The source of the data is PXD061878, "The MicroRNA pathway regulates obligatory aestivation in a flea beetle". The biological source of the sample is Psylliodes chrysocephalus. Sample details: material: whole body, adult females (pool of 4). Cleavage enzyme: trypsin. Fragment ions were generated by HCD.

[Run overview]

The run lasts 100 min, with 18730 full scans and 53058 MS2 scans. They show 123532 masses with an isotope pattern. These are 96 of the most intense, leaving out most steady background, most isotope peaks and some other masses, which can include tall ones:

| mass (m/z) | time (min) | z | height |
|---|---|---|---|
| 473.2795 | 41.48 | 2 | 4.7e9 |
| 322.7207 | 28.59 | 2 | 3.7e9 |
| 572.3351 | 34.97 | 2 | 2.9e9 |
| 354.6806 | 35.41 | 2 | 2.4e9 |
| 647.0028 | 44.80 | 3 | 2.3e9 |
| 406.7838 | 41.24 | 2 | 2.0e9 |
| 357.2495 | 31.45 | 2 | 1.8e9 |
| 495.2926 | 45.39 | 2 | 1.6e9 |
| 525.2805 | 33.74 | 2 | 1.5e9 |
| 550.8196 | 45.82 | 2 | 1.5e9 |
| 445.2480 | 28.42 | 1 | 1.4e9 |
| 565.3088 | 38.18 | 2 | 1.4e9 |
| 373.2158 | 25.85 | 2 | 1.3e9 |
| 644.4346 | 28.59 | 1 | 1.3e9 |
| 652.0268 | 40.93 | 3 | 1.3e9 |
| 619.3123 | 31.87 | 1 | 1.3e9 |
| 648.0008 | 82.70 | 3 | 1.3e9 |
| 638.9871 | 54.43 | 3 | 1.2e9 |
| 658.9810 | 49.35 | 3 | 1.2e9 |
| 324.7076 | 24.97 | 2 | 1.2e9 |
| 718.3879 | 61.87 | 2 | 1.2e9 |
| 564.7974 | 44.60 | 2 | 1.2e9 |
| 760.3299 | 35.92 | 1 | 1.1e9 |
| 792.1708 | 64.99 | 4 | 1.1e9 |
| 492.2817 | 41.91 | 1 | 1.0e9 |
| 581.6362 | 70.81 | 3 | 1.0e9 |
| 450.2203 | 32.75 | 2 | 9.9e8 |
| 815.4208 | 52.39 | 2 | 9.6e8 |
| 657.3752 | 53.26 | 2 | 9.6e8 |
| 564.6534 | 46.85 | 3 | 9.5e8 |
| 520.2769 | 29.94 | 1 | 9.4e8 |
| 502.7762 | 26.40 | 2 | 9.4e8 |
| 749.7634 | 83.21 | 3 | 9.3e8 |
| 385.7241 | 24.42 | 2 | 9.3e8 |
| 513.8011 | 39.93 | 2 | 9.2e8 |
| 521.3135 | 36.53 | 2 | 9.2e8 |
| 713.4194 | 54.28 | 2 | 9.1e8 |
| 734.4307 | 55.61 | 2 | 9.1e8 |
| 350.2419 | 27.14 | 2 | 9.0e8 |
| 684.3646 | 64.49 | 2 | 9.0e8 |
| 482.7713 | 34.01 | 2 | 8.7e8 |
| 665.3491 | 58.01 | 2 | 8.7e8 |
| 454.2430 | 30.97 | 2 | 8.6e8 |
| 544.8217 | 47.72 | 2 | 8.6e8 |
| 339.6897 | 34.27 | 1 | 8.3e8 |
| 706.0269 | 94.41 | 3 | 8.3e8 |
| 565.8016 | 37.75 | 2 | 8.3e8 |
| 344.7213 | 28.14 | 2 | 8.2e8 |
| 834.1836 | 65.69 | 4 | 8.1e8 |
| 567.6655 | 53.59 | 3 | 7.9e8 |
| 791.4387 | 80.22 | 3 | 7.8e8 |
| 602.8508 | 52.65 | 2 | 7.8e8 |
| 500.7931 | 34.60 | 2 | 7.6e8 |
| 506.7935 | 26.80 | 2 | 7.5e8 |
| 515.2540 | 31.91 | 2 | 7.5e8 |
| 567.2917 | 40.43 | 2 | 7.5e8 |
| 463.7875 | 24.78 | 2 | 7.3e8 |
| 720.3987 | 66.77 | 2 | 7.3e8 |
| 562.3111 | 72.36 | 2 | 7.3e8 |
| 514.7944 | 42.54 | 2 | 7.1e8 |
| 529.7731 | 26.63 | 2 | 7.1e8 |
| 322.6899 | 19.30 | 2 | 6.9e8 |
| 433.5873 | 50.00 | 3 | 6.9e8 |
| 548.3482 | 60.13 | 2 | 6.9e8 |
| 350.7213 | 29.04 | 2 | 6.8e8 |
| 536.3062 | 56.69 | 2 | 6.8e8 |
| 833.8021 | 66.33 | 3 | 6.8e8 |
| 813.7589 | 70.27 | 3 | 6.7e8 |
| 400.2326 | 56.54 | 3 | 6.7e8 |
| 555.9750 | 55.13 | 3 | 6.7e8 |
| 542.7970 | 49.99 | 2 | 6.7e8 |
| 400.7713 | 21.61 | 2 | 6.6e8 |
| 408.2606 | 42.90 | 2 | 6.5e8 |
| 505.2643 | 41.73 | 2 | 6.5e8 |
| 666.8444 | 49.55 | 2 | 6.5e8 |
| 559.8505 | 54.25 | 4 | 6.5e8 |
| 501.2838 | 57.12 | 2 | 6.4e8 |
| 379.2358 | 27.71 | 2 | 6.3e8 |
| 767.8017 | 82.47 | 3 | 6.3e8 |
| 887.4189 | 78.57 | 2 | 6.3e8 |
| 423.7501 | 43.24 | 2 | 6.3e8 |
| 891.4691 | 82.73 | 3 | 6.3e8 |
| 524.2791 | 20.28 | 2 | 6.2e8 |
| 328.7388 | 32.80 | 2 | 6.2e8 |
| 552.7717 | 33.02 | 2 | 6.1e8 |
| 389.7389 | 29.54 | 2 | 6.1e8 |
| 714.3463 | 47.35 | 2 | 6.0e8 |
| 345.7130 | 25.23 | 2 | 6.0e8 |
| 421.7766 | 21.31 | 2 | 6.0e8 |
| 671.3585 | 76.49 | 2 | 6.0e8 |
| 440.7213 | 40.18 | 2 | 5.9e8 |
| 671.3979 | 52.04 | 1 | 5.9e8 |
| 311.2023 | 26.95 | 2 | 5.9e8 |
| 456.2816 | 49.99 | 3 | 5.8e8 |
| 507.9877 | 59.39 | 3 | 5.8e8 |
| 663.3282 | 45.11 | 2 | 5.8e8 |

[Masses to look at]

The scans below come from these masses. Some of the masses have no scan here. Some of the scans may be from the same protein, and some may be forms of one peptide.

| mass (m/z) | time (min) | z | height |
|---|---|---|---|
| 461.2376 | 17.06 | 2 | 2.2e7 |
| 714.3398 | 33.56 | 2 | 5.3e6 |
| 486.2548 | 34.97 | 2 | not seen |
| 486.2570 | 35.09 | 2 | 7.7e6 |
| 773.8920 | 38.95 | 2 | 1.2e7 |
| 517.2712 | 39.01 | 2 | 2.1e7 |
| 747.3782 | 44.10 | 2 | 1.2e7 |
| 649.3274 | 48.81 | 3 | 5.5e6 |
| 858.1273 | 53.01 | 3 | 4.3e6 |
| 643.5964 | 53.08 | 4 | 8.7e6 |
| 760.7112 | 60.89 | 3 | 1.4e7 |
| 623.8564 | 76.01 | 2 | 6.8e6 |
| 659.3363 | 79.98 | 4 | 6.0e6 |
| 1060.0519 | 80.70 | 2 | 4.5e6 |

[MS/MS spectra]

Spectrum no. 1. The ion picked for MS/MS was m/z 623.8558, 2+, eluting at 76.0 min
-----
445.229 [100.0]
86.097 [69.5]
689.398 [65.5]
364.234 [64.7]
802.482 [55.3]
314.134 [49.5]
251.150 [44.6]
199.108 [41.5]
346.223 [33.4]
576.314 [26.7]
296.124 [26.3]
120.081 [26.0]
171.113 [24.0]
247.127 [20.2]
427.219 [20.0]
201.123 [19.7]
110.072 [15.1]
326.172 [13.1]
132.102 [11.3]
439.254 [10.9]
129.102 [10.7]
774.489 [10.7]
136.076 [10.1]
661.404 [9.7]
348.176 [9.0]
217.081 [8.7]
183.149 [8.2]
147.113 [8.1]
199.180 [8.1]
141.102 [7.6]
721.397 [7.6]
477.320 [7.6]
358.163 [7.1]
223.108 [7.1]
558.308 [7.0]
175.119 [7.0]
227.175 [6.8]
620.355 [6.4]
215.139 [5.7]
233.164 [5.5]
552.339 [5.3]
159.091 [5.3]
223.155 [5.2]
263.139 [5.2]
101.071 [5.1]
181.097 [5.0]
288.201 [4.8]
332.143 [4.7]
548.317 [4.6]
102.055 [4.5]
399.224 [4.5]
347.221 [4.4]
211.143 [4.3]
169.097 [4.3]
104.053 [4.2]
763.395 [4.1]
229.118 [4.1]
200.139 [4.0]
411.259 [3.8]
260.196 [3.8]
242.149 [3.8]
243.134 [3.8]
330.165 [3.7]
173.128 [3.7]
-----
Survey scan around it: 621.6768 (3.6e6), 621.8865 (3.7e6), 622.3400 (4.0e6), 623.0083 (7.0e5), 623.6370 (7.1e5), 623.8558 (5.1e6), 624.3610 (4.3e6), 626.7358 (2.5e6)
Proposed peptides:
1. HLIPDILPTDI, probability 0.99
Labelled peaks: imm. L/I (86.097); imm. H (110.072); y1 (132.102); internal PT-CO (171.113); internal PT-H2O (181.097); internal IP-CO (183.149); internal PT (199.108); internal LI-CO (199.180); internal IP (211.143); internal TD (217.081); a2 (223.155); internal LI (227.175); y2-H2O (229.118); y2 (247.127); b2 (251.150); internal PTD-H2O (296.124); internal PTD (314.134); internal IPD (326.172); y3-H2O (330.165); b3-H2O (346.223); y3 (348.176); b3 (364.234); y4-H2O (427.219); internal LIPD (439.254); y4 (445.229); a5 (548.317); y5 (558.308); b5 (576.314); a6 (661.404); b6 (689.398); a7 (774.489); b7 (802.482)

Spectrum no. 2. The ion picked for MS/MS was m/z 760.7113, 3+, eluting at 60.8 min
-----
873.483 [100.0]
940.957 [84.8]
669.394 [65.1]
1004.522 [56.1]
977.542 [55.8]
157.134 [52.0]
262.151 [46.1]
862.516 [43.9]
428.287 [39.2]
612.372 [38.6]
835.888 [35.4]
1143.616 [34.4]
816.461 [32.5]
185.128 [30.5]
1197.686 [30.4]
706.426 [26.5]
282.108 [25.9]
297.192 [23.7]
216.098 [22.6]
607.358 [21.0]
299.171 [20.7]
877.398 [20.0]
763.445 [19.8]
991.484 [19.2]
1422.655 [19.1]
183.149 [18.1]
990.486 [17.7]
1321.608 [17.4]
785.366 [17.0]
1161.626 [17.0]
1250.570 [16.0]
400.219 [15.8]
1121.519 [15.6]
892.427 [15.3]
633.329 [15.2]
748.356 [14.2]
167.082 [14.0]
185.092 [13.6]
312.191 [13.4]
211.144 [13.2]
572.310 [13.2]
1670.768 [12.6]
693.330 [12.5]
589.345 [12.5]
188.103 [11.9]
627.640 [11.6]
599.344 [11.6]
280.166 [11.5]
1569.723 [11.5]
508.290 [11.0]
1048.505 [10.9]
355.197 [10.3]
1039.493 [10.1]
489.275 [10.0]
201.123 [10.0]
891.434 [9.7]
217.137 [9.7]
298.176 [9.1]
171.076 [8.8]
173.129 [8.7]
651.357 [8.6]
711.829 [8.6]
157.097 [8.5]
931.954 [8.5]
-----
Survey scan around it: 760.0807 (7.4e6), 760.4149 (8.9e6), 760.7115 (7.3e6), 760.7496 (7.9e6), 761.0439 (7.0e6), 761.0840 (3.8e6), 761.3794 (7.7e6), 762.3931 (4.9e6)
Proposed peptides:
1. ALNTPITFTAEMLEDQKDSR, probability 0.99
Labelled peaks: a2 (157.134); b2 (185.128); y2 (262.151); b3 (299.171); internal TPI (312.191); b4 (400.219); y5 (633.329); y12^2 (711.829); y6 (748.356); y13^2 (785.366); y14^2 (835.888); y7 (877.398); y15^2 (892.427); y16-H2O^2 (931.954); y16^2 (940.957); y8 (990.486); y17^2 (991.484); y18-H2O^2 (1039.493); y18^2 (1048.505); y9 (1121.519); y10 (1250.570); y11 (1321.608); y12 (1422.655); y13 (1569.723); y14 (1670.768)
Another precursor seems to contribute: IVAHSVVGVDPSIMGFGPSPAIK/3 at m/z 760.08, with y4 (428.287); b5 (508.290); b6 (607.358); y6 (612.372); y7 (669.394); b7 (706.426); b8 (763.445); y8 (816.461); b9 (862.516); y9 (873.483); b10 (977.542); y10 (1004.522); b12 (1161.626)

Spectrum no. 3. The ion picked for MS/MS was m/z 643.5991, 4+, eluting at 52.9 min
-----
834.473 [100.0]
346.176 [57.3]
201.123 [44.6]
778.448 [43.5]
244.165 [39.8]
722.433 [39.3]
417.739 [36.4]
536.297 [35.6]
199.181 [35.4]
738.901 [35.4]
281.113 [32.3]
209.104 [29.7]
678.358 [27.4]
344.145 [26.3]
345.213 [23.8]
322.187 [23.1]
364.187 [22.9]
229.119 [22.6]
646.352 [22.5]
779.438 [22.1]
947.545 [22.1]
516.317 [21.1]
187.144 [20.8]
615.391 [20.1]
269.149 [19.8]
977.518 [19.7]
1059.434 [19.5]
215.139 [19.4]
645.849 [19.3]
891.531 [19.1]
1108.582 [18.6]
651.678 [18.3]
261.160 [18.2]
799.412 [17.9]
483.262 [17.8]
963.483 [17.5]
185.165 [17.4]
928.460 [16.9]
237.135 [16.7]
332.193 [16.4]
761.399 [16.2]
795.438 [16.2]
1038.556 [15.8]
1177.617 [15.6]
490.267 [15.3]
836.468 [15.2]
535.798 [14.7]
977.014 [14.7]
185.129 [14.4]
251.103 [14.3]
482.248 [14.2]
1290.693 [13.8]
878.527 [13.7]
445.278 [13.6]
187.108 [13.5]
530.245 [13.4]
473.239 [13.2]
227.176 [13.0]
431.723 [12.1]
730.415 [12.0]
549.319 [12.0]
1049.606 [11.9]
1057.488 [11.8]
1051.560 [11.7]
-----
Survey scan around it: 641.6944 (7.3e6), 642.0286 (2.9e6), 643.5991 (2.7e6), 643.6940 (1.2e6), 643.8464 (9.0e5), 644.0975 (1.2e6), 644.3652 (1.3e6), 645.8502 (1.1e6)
Proposed peptides:
1. AHILNETTTISVLDDIPYTKPTK at M+1, probability 0.98
Labelled peaks: b2 (209.104); b3 (322.187); internal LDD (344.145); y3 (345.213); y7^2 (417.739); b8-H2O^2 (431.723); b9-H2O^2 (482.248); internal PYTK (490.267); b5 (549.319); y11^2 (645.849); y11^2 M+1 (646.352); b6 (678.358); y13^2 (738.901); b7-H2O (761.399); y14^2 (795.438); y7 (834.473); y8 (947.545); b9-H2O (963.483); y10 (1177.617); y11 (1290.693)

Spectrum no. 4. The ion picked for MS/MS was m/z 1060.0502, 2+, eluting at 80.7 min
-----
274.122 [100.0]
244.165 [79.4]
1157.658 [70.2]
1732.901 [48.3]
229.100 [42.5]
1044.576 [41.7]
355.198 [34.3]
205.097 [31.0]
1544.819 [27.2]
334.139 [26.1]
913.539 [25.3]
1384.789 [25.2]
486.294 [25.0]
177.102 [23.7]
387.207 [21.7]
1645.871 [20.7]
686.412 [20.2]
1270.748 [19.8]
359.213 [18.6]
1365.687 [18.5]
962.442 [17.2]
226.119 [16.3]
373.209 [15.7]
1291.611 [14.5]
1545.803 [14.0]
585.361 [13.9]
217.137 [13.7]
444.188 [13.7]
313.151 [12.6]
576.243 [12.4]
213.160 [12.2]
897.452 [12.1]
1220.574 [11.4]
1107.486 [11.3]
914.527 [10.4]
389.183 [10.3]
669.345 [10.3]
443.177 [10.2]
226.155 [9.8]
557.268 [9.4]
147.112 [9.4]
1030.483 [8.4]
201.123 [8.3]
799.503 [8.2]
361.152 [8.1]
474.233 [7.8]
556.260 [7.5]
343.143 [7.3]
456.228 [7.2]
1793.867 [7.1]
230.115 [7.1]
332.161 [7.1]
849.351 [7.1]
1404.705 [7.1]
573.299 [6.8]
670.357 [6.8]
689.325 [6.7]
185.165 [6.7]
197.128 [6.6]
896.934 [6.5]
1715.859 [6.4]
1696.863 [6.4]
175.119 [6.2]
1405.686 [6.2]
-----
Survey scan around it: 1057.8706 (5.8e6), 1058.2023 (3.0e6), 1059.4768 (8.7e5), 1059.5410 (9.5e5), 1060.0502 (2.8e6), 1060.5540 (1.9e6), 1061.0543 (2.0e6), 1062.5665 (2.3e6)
Proposed peptides:
1. AAMISTC(cam)NILMNLTVLEPK, probability 0.99
Labelled peaks: y1 (147.112); internal VL-CO (185.165); internal IS (201.123); internal VL (213.160); y2-H2O (226.155); y2 (244.165); b3 (274.122); y3-H2O (355.198); a4 (359.213); y3 (373.209); b4 (387.207); b5-H2O (456.228); b5 (474.233); y4 (486.294); y5 (585.361); y6 (686.412); y7 (799.503); b8 (849.351); y8 (913.539); b9 (962.442); y9 (1044.576); y10 (1157.658); y11 (1270.748); y12 (1384.789); y13 (1544.819); y14 (1645.871); y15-NH3 (1715.859); y15 (1732.901)

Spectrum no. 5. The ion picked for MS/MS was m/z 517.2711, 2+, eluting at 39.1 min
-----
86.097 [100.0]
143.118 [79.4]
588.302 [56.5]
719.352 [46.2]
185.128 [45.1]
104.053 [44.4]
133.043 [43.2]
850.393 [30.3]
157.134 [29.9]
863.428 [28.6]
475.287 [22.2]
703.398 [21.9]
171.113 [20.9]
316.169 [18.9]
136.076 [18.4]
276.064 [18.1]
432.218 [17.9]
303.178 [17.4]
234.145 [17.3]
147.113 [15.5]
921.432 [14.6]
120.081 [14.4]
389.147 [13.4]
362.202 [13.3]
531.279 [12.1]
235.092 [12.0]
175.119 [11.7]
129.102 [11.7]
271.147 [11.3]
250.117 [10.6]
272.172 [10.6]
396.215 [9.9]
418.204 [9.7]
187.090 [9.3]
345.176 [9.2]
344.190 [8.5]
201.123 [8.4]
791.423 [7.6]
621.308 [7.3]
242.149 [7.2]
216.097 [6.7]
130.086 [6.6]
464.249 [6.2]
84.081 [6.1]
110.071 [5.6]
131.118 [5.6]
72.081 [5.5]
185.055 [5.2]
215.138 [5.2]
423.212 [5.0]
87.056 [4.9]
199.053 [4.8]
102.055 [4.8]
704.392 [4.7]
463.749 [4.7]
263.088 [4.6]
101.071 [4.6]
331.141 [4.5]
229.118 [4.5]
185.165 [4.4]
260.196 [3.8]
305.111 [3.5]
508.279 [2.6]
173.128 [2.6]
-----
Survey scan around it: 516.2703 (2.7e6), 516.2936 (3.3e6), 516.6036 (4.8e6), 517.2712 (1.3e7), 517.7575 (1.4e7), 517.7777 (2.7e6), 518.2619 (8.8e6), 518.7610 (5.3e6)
Proposed peptides:
1. GLC(cam)DILQSK, probability 0.99
Labelled peaks: imm. K-NH3 (84.081); imm. L/I (86.097); imm. Q (101.071); y1-H2O (129.102); y1-NH3 (130.086); imm. C(cam) (133.043); a2 (143.118); y1 (147.113); b2 (171.113); y2 (234.145); b3 (331.141); y3-H2O (344.190); y3-NH3 (345.176); y3 (362.202); internal LC(cam)D (389.147); y7-H2O^2 (423.212); y7^2 (432.218); y4 (475.287); y6 (703.398); y7 (863.428)

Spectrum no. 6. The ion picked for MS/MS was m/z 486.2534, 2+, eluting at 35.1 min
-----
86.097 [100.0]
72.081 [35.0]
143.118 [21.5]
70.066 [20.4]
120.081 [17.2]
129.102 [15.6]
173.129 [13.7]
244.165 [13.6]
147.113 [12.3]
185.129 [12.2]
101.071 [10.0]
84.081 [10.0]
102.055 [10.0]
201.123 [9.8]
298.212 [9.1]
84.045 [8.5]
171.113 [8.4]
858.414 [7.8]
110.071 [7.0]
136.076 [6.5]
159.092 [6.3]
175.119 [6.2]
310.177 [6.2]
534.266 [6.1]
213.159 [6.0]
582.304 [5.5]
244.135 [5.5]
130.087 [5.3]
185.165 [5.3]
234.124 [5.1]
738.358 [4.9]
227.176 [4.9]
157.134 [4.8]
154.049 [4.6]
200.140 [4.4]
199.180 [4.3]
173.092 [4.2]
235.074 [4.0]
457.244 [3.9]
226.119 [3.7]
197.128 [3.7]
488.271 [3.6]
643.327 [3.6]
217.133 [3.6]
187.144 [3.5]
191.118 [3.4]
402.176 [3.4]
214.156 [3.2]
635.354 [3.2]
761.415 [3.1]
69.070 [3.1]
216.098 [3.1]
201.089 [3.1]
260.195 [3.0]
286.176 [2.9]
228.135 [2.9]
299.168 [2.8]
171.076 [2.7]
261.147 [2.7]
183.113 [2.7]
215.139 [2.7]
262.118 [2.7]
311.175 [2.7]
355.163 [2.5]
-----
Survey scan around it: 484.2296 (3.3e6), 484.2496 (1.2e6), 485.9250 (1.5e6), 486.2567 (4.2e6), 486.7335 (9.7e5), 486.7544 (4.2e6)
Proposed peptides:
1. ISQWFYK, probability 0.99
Labelled peaks: imm. Q-NH3 (84.045); imm. K-NH3 (84.081); imm. L/I (86.097); imm. Q (101.071); imm. F (120.081); y1-H2O (129.102); y1-NH3 (130.087); imm. Y (136.076); y1 (147.113); imm. W (159.092); a2 (173.129); b2-H2O (183.113); b2 (201.123); y2 (310.177); b3-H2O (311.175); internal SQW (402.176); y3 (457.244); y4 (643.327); y6 (858.414)

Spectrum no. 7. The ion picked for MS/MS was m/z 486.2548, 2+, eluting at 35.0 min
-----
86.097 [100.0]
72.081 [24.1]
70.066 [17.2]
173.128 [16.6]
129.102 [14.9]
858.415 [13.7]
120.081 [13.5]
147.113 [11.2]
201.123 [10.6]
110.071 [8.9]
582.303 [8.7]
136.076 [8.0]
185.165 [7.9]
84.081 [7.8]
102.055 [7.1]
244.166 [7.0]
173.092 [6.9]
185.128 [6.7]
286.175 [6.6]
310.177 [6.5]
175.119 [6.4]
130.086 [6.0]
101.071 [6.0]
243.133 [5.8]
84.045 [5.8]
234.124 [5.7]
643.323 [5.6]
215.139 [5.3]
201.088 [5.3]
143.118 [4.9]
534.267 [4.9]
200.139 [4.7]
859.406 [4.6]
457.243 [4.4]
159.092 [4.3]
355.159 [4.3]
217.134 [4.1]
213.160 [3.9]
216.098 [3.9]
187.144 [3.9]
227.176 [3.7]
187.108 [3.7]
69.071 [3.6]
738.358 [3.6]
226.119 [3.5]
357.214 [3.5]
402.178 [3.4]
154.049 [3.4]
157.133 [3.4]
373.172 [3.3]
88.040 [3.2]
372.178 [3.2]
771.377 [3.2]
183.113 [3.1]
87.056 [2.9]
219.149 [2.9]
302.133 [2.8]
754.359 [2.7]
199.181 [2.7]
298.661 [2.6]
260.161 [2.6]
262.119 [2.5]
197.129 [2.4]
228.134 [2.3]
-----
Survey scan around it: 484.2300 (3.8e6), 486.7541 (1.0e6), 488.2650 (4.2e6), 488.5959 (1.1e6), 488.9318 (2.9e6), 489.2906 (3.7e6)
Same precursor as scan 6 and at about the same time. Shared peaks include that scan's b2, y1, y2, y3, y4 and y6.
Proposed peptides:
1. ISQWFYK, probability 0.99
Labelled peaks: imm. Q-NH3 (84.045); imm. K-NH3 (84.081); imm. L/I (86.097); imm. Q (101.071); imm. F (120.081); y1-H2O (129.102); y1-NH3 (130.086); imm. Y (136.076); y1 (147.113); imm. W (159.092); a2 (173.128); b2-H2O (183.113); b2 (201.123); internal SQ (216.098); y2 (310.177); internal SQW (402.178); y3 (457.243); y4 (643.323); y5-NH3 (754.359); y5 (771.377); y6 (858.415)

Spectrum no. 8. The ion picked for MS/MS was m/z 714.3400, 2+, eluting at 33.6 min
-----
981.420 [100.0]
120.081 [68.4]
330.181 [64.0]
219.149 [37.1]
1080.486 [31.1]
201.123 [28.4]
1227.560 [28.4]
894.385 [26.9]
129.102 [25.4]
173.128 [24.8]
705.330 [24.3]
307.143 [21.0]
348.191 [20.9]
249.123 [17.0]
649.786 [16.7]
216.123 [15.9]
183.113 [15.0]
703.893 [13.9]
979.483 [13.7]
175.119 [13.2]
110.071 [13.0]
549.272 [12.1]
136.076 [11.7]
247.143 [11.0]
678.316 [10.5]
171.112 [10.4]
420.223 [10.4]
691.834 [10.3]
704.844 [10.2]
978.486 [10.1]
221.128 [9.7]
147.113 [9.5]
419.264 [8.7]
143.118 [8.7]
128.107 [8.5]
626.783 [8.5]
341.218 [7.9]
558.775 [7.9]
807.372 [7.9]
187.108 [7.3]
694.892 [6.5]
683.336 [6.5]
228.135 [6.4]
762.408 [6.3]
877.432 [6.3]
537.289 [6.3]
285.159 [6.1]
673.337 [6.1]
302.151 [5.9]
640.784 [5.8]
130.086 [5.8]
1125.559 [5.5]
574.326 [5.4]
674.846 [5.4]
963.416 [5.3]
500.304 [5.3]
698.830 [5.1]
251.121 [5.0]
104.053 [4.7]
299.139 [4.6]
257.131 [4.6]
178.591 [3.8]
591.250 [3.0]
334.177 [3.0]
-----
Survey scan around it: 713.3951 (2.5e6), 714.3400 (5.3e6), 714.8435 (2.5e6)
Proposed peptides:
1. VTFVSSEEELC(cam)K, probability 0.99
Labelled peaks: imm. F (120.081); y1-H2O (129.102); y1-NH3 (130.086); y1 (147.113); a2 (173.128); b2-H2O (183.113); internal VS (187.108); b2 (201.123); internal FV-CO (219.149); internal TF-CO (221.128); internal FV (247.143); internal TF (249.123); y2 (307.143); b3-H2O (330.181); internal FVS (334.177); b3 (348.191); y3 (420.223); y4 (549.272); y5 (678.316); parent-H2O^2 (705.330); y7 (894.385); y8-H2O (963.416); y8 (981.420); y9 (1080.486); y10 (1227.560)

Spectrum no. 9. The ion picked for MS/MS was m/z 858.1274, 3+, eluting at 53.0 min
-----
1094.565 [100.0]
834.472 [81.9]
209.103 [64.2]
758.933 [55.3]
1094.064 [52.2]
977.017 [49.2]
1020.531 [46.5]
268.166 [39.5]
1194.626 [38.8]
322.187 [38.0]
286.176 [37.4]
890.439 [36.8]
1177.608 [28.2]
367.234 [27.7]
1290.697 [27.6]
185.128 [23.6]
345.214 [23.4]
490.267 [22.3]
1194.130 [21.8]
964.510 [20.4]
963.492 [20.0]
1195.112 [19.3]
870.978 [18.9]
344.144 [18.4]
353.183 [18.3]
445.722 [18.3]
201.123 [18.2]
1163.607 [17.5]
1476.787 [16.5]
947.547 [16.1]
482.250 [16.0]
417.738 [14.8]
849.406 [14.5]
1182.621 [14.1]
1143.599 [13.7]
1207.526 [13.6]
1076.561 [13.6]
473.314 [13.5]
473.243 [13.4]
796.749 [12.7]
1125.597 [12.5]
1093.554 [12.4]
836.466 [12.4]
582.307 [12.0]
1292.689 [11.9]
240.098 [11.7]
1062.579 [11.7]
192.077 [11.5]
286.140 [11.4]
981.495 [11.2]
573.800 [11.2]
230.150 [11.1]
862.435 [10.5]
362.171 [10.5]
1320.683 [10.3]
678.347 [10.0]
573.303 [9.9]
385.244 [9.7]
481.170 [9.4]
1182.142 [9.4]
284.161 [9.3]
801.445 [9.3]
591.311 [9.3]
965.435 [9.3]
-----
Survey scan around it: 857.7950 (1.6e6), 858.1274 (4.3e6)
Proposed peptides:
1. AHILNETTTISVLDDIPYTKPTK at M+2, probability 0.99
Labelled peaks: internal IS (201.123); b2 (209.103); y2-H2O (230.150); b3 (322.187); internal LDD (344.144); y3 (345.214); internal PYT (362.171); y7^2 (417.738); y4 (473.314); b9-H2O^2 (482.250); internal PYTK (490.267); b11-H2O^2 (582.307); b11^2 (591.311); b6 (678.347); y7 (834.472); b8-H2O (862.435); y8 (947.547); b9-H2O (963.492); b9 (981.495); y9 (1062.579); b10-H2O (1076.561); b10 (1094.565); b11-H2O (1163.607); y10 (1177.608); y11 (1290.697); y13 (1476.787)

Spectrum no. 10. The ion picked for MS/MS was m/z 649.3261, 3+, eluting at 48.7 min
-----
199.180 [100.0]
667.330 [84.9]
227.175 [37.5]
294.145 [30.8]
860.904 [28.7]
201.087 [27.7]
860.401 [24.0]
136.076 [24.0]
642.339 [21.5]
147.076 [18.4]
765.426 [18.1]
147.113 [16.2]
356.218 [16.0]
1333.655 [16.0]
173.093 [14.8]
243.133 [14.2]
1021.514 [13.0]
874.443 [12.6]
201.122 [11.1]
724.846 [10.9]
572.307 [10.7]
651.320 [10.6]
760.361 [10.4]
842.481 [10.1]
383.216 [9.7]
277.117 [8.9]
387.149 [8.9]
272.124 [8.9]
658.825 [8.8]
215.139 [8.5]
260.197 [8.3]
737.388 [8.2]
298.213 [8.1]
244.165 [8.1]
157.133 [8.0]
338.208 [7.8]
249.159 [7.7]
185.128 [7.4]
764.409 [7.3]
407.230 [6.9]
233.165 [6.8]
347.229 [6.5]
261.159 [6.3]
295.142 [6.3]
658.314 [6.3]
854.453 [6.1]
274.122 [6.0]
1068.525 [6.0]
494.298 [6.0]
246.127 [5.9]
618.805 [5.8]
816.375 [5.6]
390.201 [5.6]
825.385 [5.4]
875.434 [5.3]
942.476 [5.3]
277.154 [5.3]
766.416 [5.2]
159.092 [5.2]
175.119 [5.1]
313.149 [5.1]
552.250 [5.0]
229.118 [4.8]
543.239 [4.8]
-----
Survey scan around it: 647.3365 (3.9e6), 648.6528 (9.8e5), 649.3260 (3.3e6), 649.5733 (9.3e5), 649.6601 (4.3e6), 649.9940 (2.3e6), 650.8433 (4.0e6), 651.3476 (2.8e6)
Proposed peptides:
1. LIAEADPSQFHNEFSLK, probability 0.99
Labelled peaks: y1 (147.113); internal IA-CO (157.133); internal AE-CO (173.093); internal IA (185.128); a2 (199.180); internal AE (201.087); internal SL (201.122); b2 (227.175); y2 (260.197); internal AEA (272.124); internal EF (277.117); internal PSQ-H2O (295.142); b3 (298.213); internal PSQ (313.149); y3 (347.229); internal AEAD (387.149); y4 (494.298); y10^2 (618.805); y11^2 (667.330); y12^2 (724.846); y6 (737.388); y13^2 (760.361); y14-NH3^2 (816.375); y15^2 (860.401); y15^2 M+1 (860.904); y7 (874.443); y8 (1021.514); y11 (1333.655)

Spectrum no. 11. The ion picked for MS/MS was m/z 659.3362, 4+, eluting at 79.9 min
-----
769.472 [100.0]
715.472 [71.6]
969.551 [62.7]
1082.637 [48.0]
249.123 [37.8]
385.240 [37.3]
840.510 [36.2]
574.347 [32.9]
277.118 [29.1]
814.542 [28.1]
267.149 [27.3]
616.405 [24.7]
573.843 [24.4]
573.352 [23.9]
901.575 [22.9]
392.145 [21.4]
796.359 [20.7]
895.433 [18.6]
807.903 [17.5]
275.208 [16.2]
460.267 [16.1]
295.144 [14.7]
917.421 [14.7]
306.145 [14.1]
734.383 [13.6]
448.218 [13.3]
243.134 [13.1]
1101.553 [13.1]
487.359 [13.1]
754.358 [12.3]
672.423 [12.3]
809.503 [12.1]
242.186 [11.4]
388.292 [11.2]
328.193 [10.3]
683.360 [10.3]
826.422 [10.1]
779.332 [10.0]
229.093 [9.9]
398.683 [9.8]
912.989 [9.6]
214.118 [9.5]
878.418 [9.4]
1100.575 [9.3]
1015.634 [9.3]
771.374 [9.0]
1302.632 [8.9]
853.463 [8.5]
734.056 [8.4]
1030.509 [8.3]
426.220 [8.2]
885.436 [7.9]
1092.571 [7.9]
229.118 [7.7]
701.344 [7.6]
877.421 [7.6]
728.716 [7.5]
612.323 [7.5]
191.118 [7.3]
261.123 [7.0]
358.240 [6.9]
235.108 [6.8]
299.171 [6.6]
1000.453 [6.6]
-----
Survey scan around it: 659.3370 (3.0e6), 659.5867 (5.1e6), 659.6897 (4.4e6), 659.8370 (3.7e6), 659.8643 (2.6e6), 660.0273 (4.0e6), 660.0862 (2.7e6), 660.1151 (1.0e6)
Proposed peptides:
1. SAFEDFLC(cam)HLVDANNSVVEVLKK, probability 0.99
Labelled peaks: y2 (275.208); b3 (306.145); y6^2 (358.240); y3 (388.292); internal FED (392.145); y4 (487.359); y5 (616.405); y6 (715.472); y19^3 (734.056); y7 (814.542); y8 (901.575); y16^2 (912.989); y19^2 (1100.575)
Another precursor seems to contribute: FFSSVNNVLEAPVIWVR/3 at m/z 659.69, with b2 (295.144); y3 (460.267); y4 (573.352); y5 (672.423); y6 (769.472); b7 (796.359); y7 (840.510); b8 (895.433); y8 (969.551); y9 (1082.637)

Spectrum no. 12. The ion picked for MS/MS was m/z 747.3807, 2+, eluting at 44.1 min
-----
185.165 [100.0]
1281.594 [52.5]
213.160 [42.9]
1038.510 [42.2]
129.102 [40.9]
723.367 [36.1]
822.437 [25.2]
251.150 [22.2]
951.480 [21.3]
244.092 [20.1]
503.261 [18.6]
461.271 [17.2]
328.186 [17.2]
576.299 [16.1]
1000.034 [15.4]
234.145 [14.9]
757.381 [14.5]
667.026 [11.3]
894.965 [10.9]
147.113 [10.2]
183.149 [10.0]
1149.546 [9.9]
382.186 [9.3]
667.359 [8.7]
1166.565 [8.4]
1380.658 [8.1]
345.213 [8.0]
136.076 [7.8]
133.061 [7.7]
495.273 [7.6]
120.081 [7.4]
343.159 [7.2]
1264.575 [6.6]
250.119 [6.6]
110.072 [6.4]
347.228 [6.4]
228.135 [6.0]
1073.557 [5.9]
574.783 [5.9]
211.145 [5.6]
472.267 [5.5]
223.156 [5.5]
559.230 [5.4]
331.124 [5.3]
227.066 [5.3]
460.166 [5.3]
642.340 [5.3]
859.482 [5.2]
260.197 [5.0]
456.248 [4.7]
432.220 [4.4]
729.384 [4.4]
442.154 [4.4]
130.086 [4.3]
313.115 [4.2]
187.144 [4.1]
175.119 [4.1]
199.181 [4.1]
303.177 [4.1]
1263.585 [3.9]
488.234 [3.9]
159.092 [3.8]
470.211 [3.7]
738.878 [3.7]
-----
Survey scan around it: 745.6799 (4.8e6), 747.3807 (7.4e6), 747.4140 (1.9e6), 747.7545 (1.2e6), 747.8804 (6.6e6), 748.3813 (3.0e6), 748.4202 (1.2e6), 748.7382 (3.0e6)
Proposed peptides:
1. IVDQSEVFDNLSK, probability 0.99
Labelled peaks: imm. F (120.081); y1-H2O (129.102); y1-NH3 (130.086); y1 (147.113); a2 (185.165); b2 (213.160); internal NL (228.135); y2 (234.145); internal DQ (244.092); internal DQS-H2O (313.115); b3 (328.186); internal DQS (331.124); internal VDQ (343.159); y3 (347.228); b4 (456.248); internal DQSE (460.166); y4 (461.271); y10-H2O^2 (574.783); y5 (576.299); y6 (723.367); y7 (822.437); y8 (951.480); y9 (1038.510); y10-NH3 (1149.546); y10 (1166.565); y11-H2O (1263.585); y11-NH3 (1264.575); y11 (1281.594); y12 (1380.658)

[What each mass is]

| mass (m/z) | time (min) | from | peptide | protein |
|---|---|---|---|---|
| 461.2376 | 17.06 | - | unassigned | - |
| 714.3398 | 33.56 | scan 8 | VTFVSSEEELC(cam)K | CRAL-TRIO domain-containing protein (A0A9P0GHK5) |
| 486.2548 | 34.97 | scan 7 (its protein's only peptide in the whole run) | ISQWFYK | Prostaglandin E synthase 2 (A0A9P0G2U3) (rests on one peptide) |
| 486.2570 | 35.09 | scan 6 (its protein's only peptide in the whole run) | ISQWFYK | Prostaglandin E synthase 2 (A0A9P0G2U3) (rests on one peptide) |
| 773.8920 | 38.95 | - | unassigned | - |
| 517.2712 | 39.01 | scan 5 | GLC(cam)DILQSK | Neurochondrin-like protein (A0A9P0GHT7) |
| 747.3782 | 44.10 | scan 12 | IVDQSEVFDNLSK | Neurochondrin-like protein (A0A9P0GHT7) |
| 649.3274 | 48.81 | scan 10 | LIAEADPSQFHNEFSLK | CRAL-TRIO domain-containing protein (A0A9P0GHK5) |
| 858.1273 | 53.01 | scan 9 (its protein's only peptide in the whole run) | AHILNETTTISVLDDIPYTKPTK at M+2 | Prostaglandin E synthase 2 (A0A9P0G2U3) (rests on one peptide) |
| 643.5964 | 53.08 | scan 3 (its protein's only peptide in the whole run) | AHILNETTTISVLDDIPYTKPTK at M+1 | Prostaglandin E synthase 2 (A0A9P0G2U3) (rests on one peptide) |
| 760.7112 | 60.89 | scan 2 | ALNTPITFTAEMLEDQKDSR | Neurochondrin-like protein (A0A9P0GHT7) |
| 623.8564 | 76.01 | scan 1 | HLIPDILPTDI | CRAL-TRIO domain-containing protein (A0A9P0GHK5) |
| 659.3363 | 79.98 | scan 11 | SAFEDFLC(cam)HLVDANNSVVEVLKK | Neurochondrin-like protein (A0A9P0GHT7) |
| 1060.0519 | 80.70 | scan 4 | AAMISTC(cam)NILMNLTVLEPK | Neurochondrin-like protein (A0A9P0GHT7) |

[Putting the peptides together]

- Scans 1, 8 and 10: 3 peptides of CRAL-TRIO domain-containing protein (PSYICH_LOCUS10647, A0A9P0GHK5). These scans cover residues 23-39 and 205-227 of its 227 residues.
- Scans 2, 4, 5, 11 and 12: 5 peptides of Neurochondrin-like protein (PSYICH_LOCUS10951, A0A9P0GHT7). These scans cover residues 244-252, 499-550 and 686-708 of its 730 residues.
- Scans 3, 6, 7 and 9: 2 peptides of Prostaglandin E synthase 2 (PSYICH_LOCUS474, A0A9P0G2U3). These scans cover residues 64-86 and 361-367 of its 381 residues.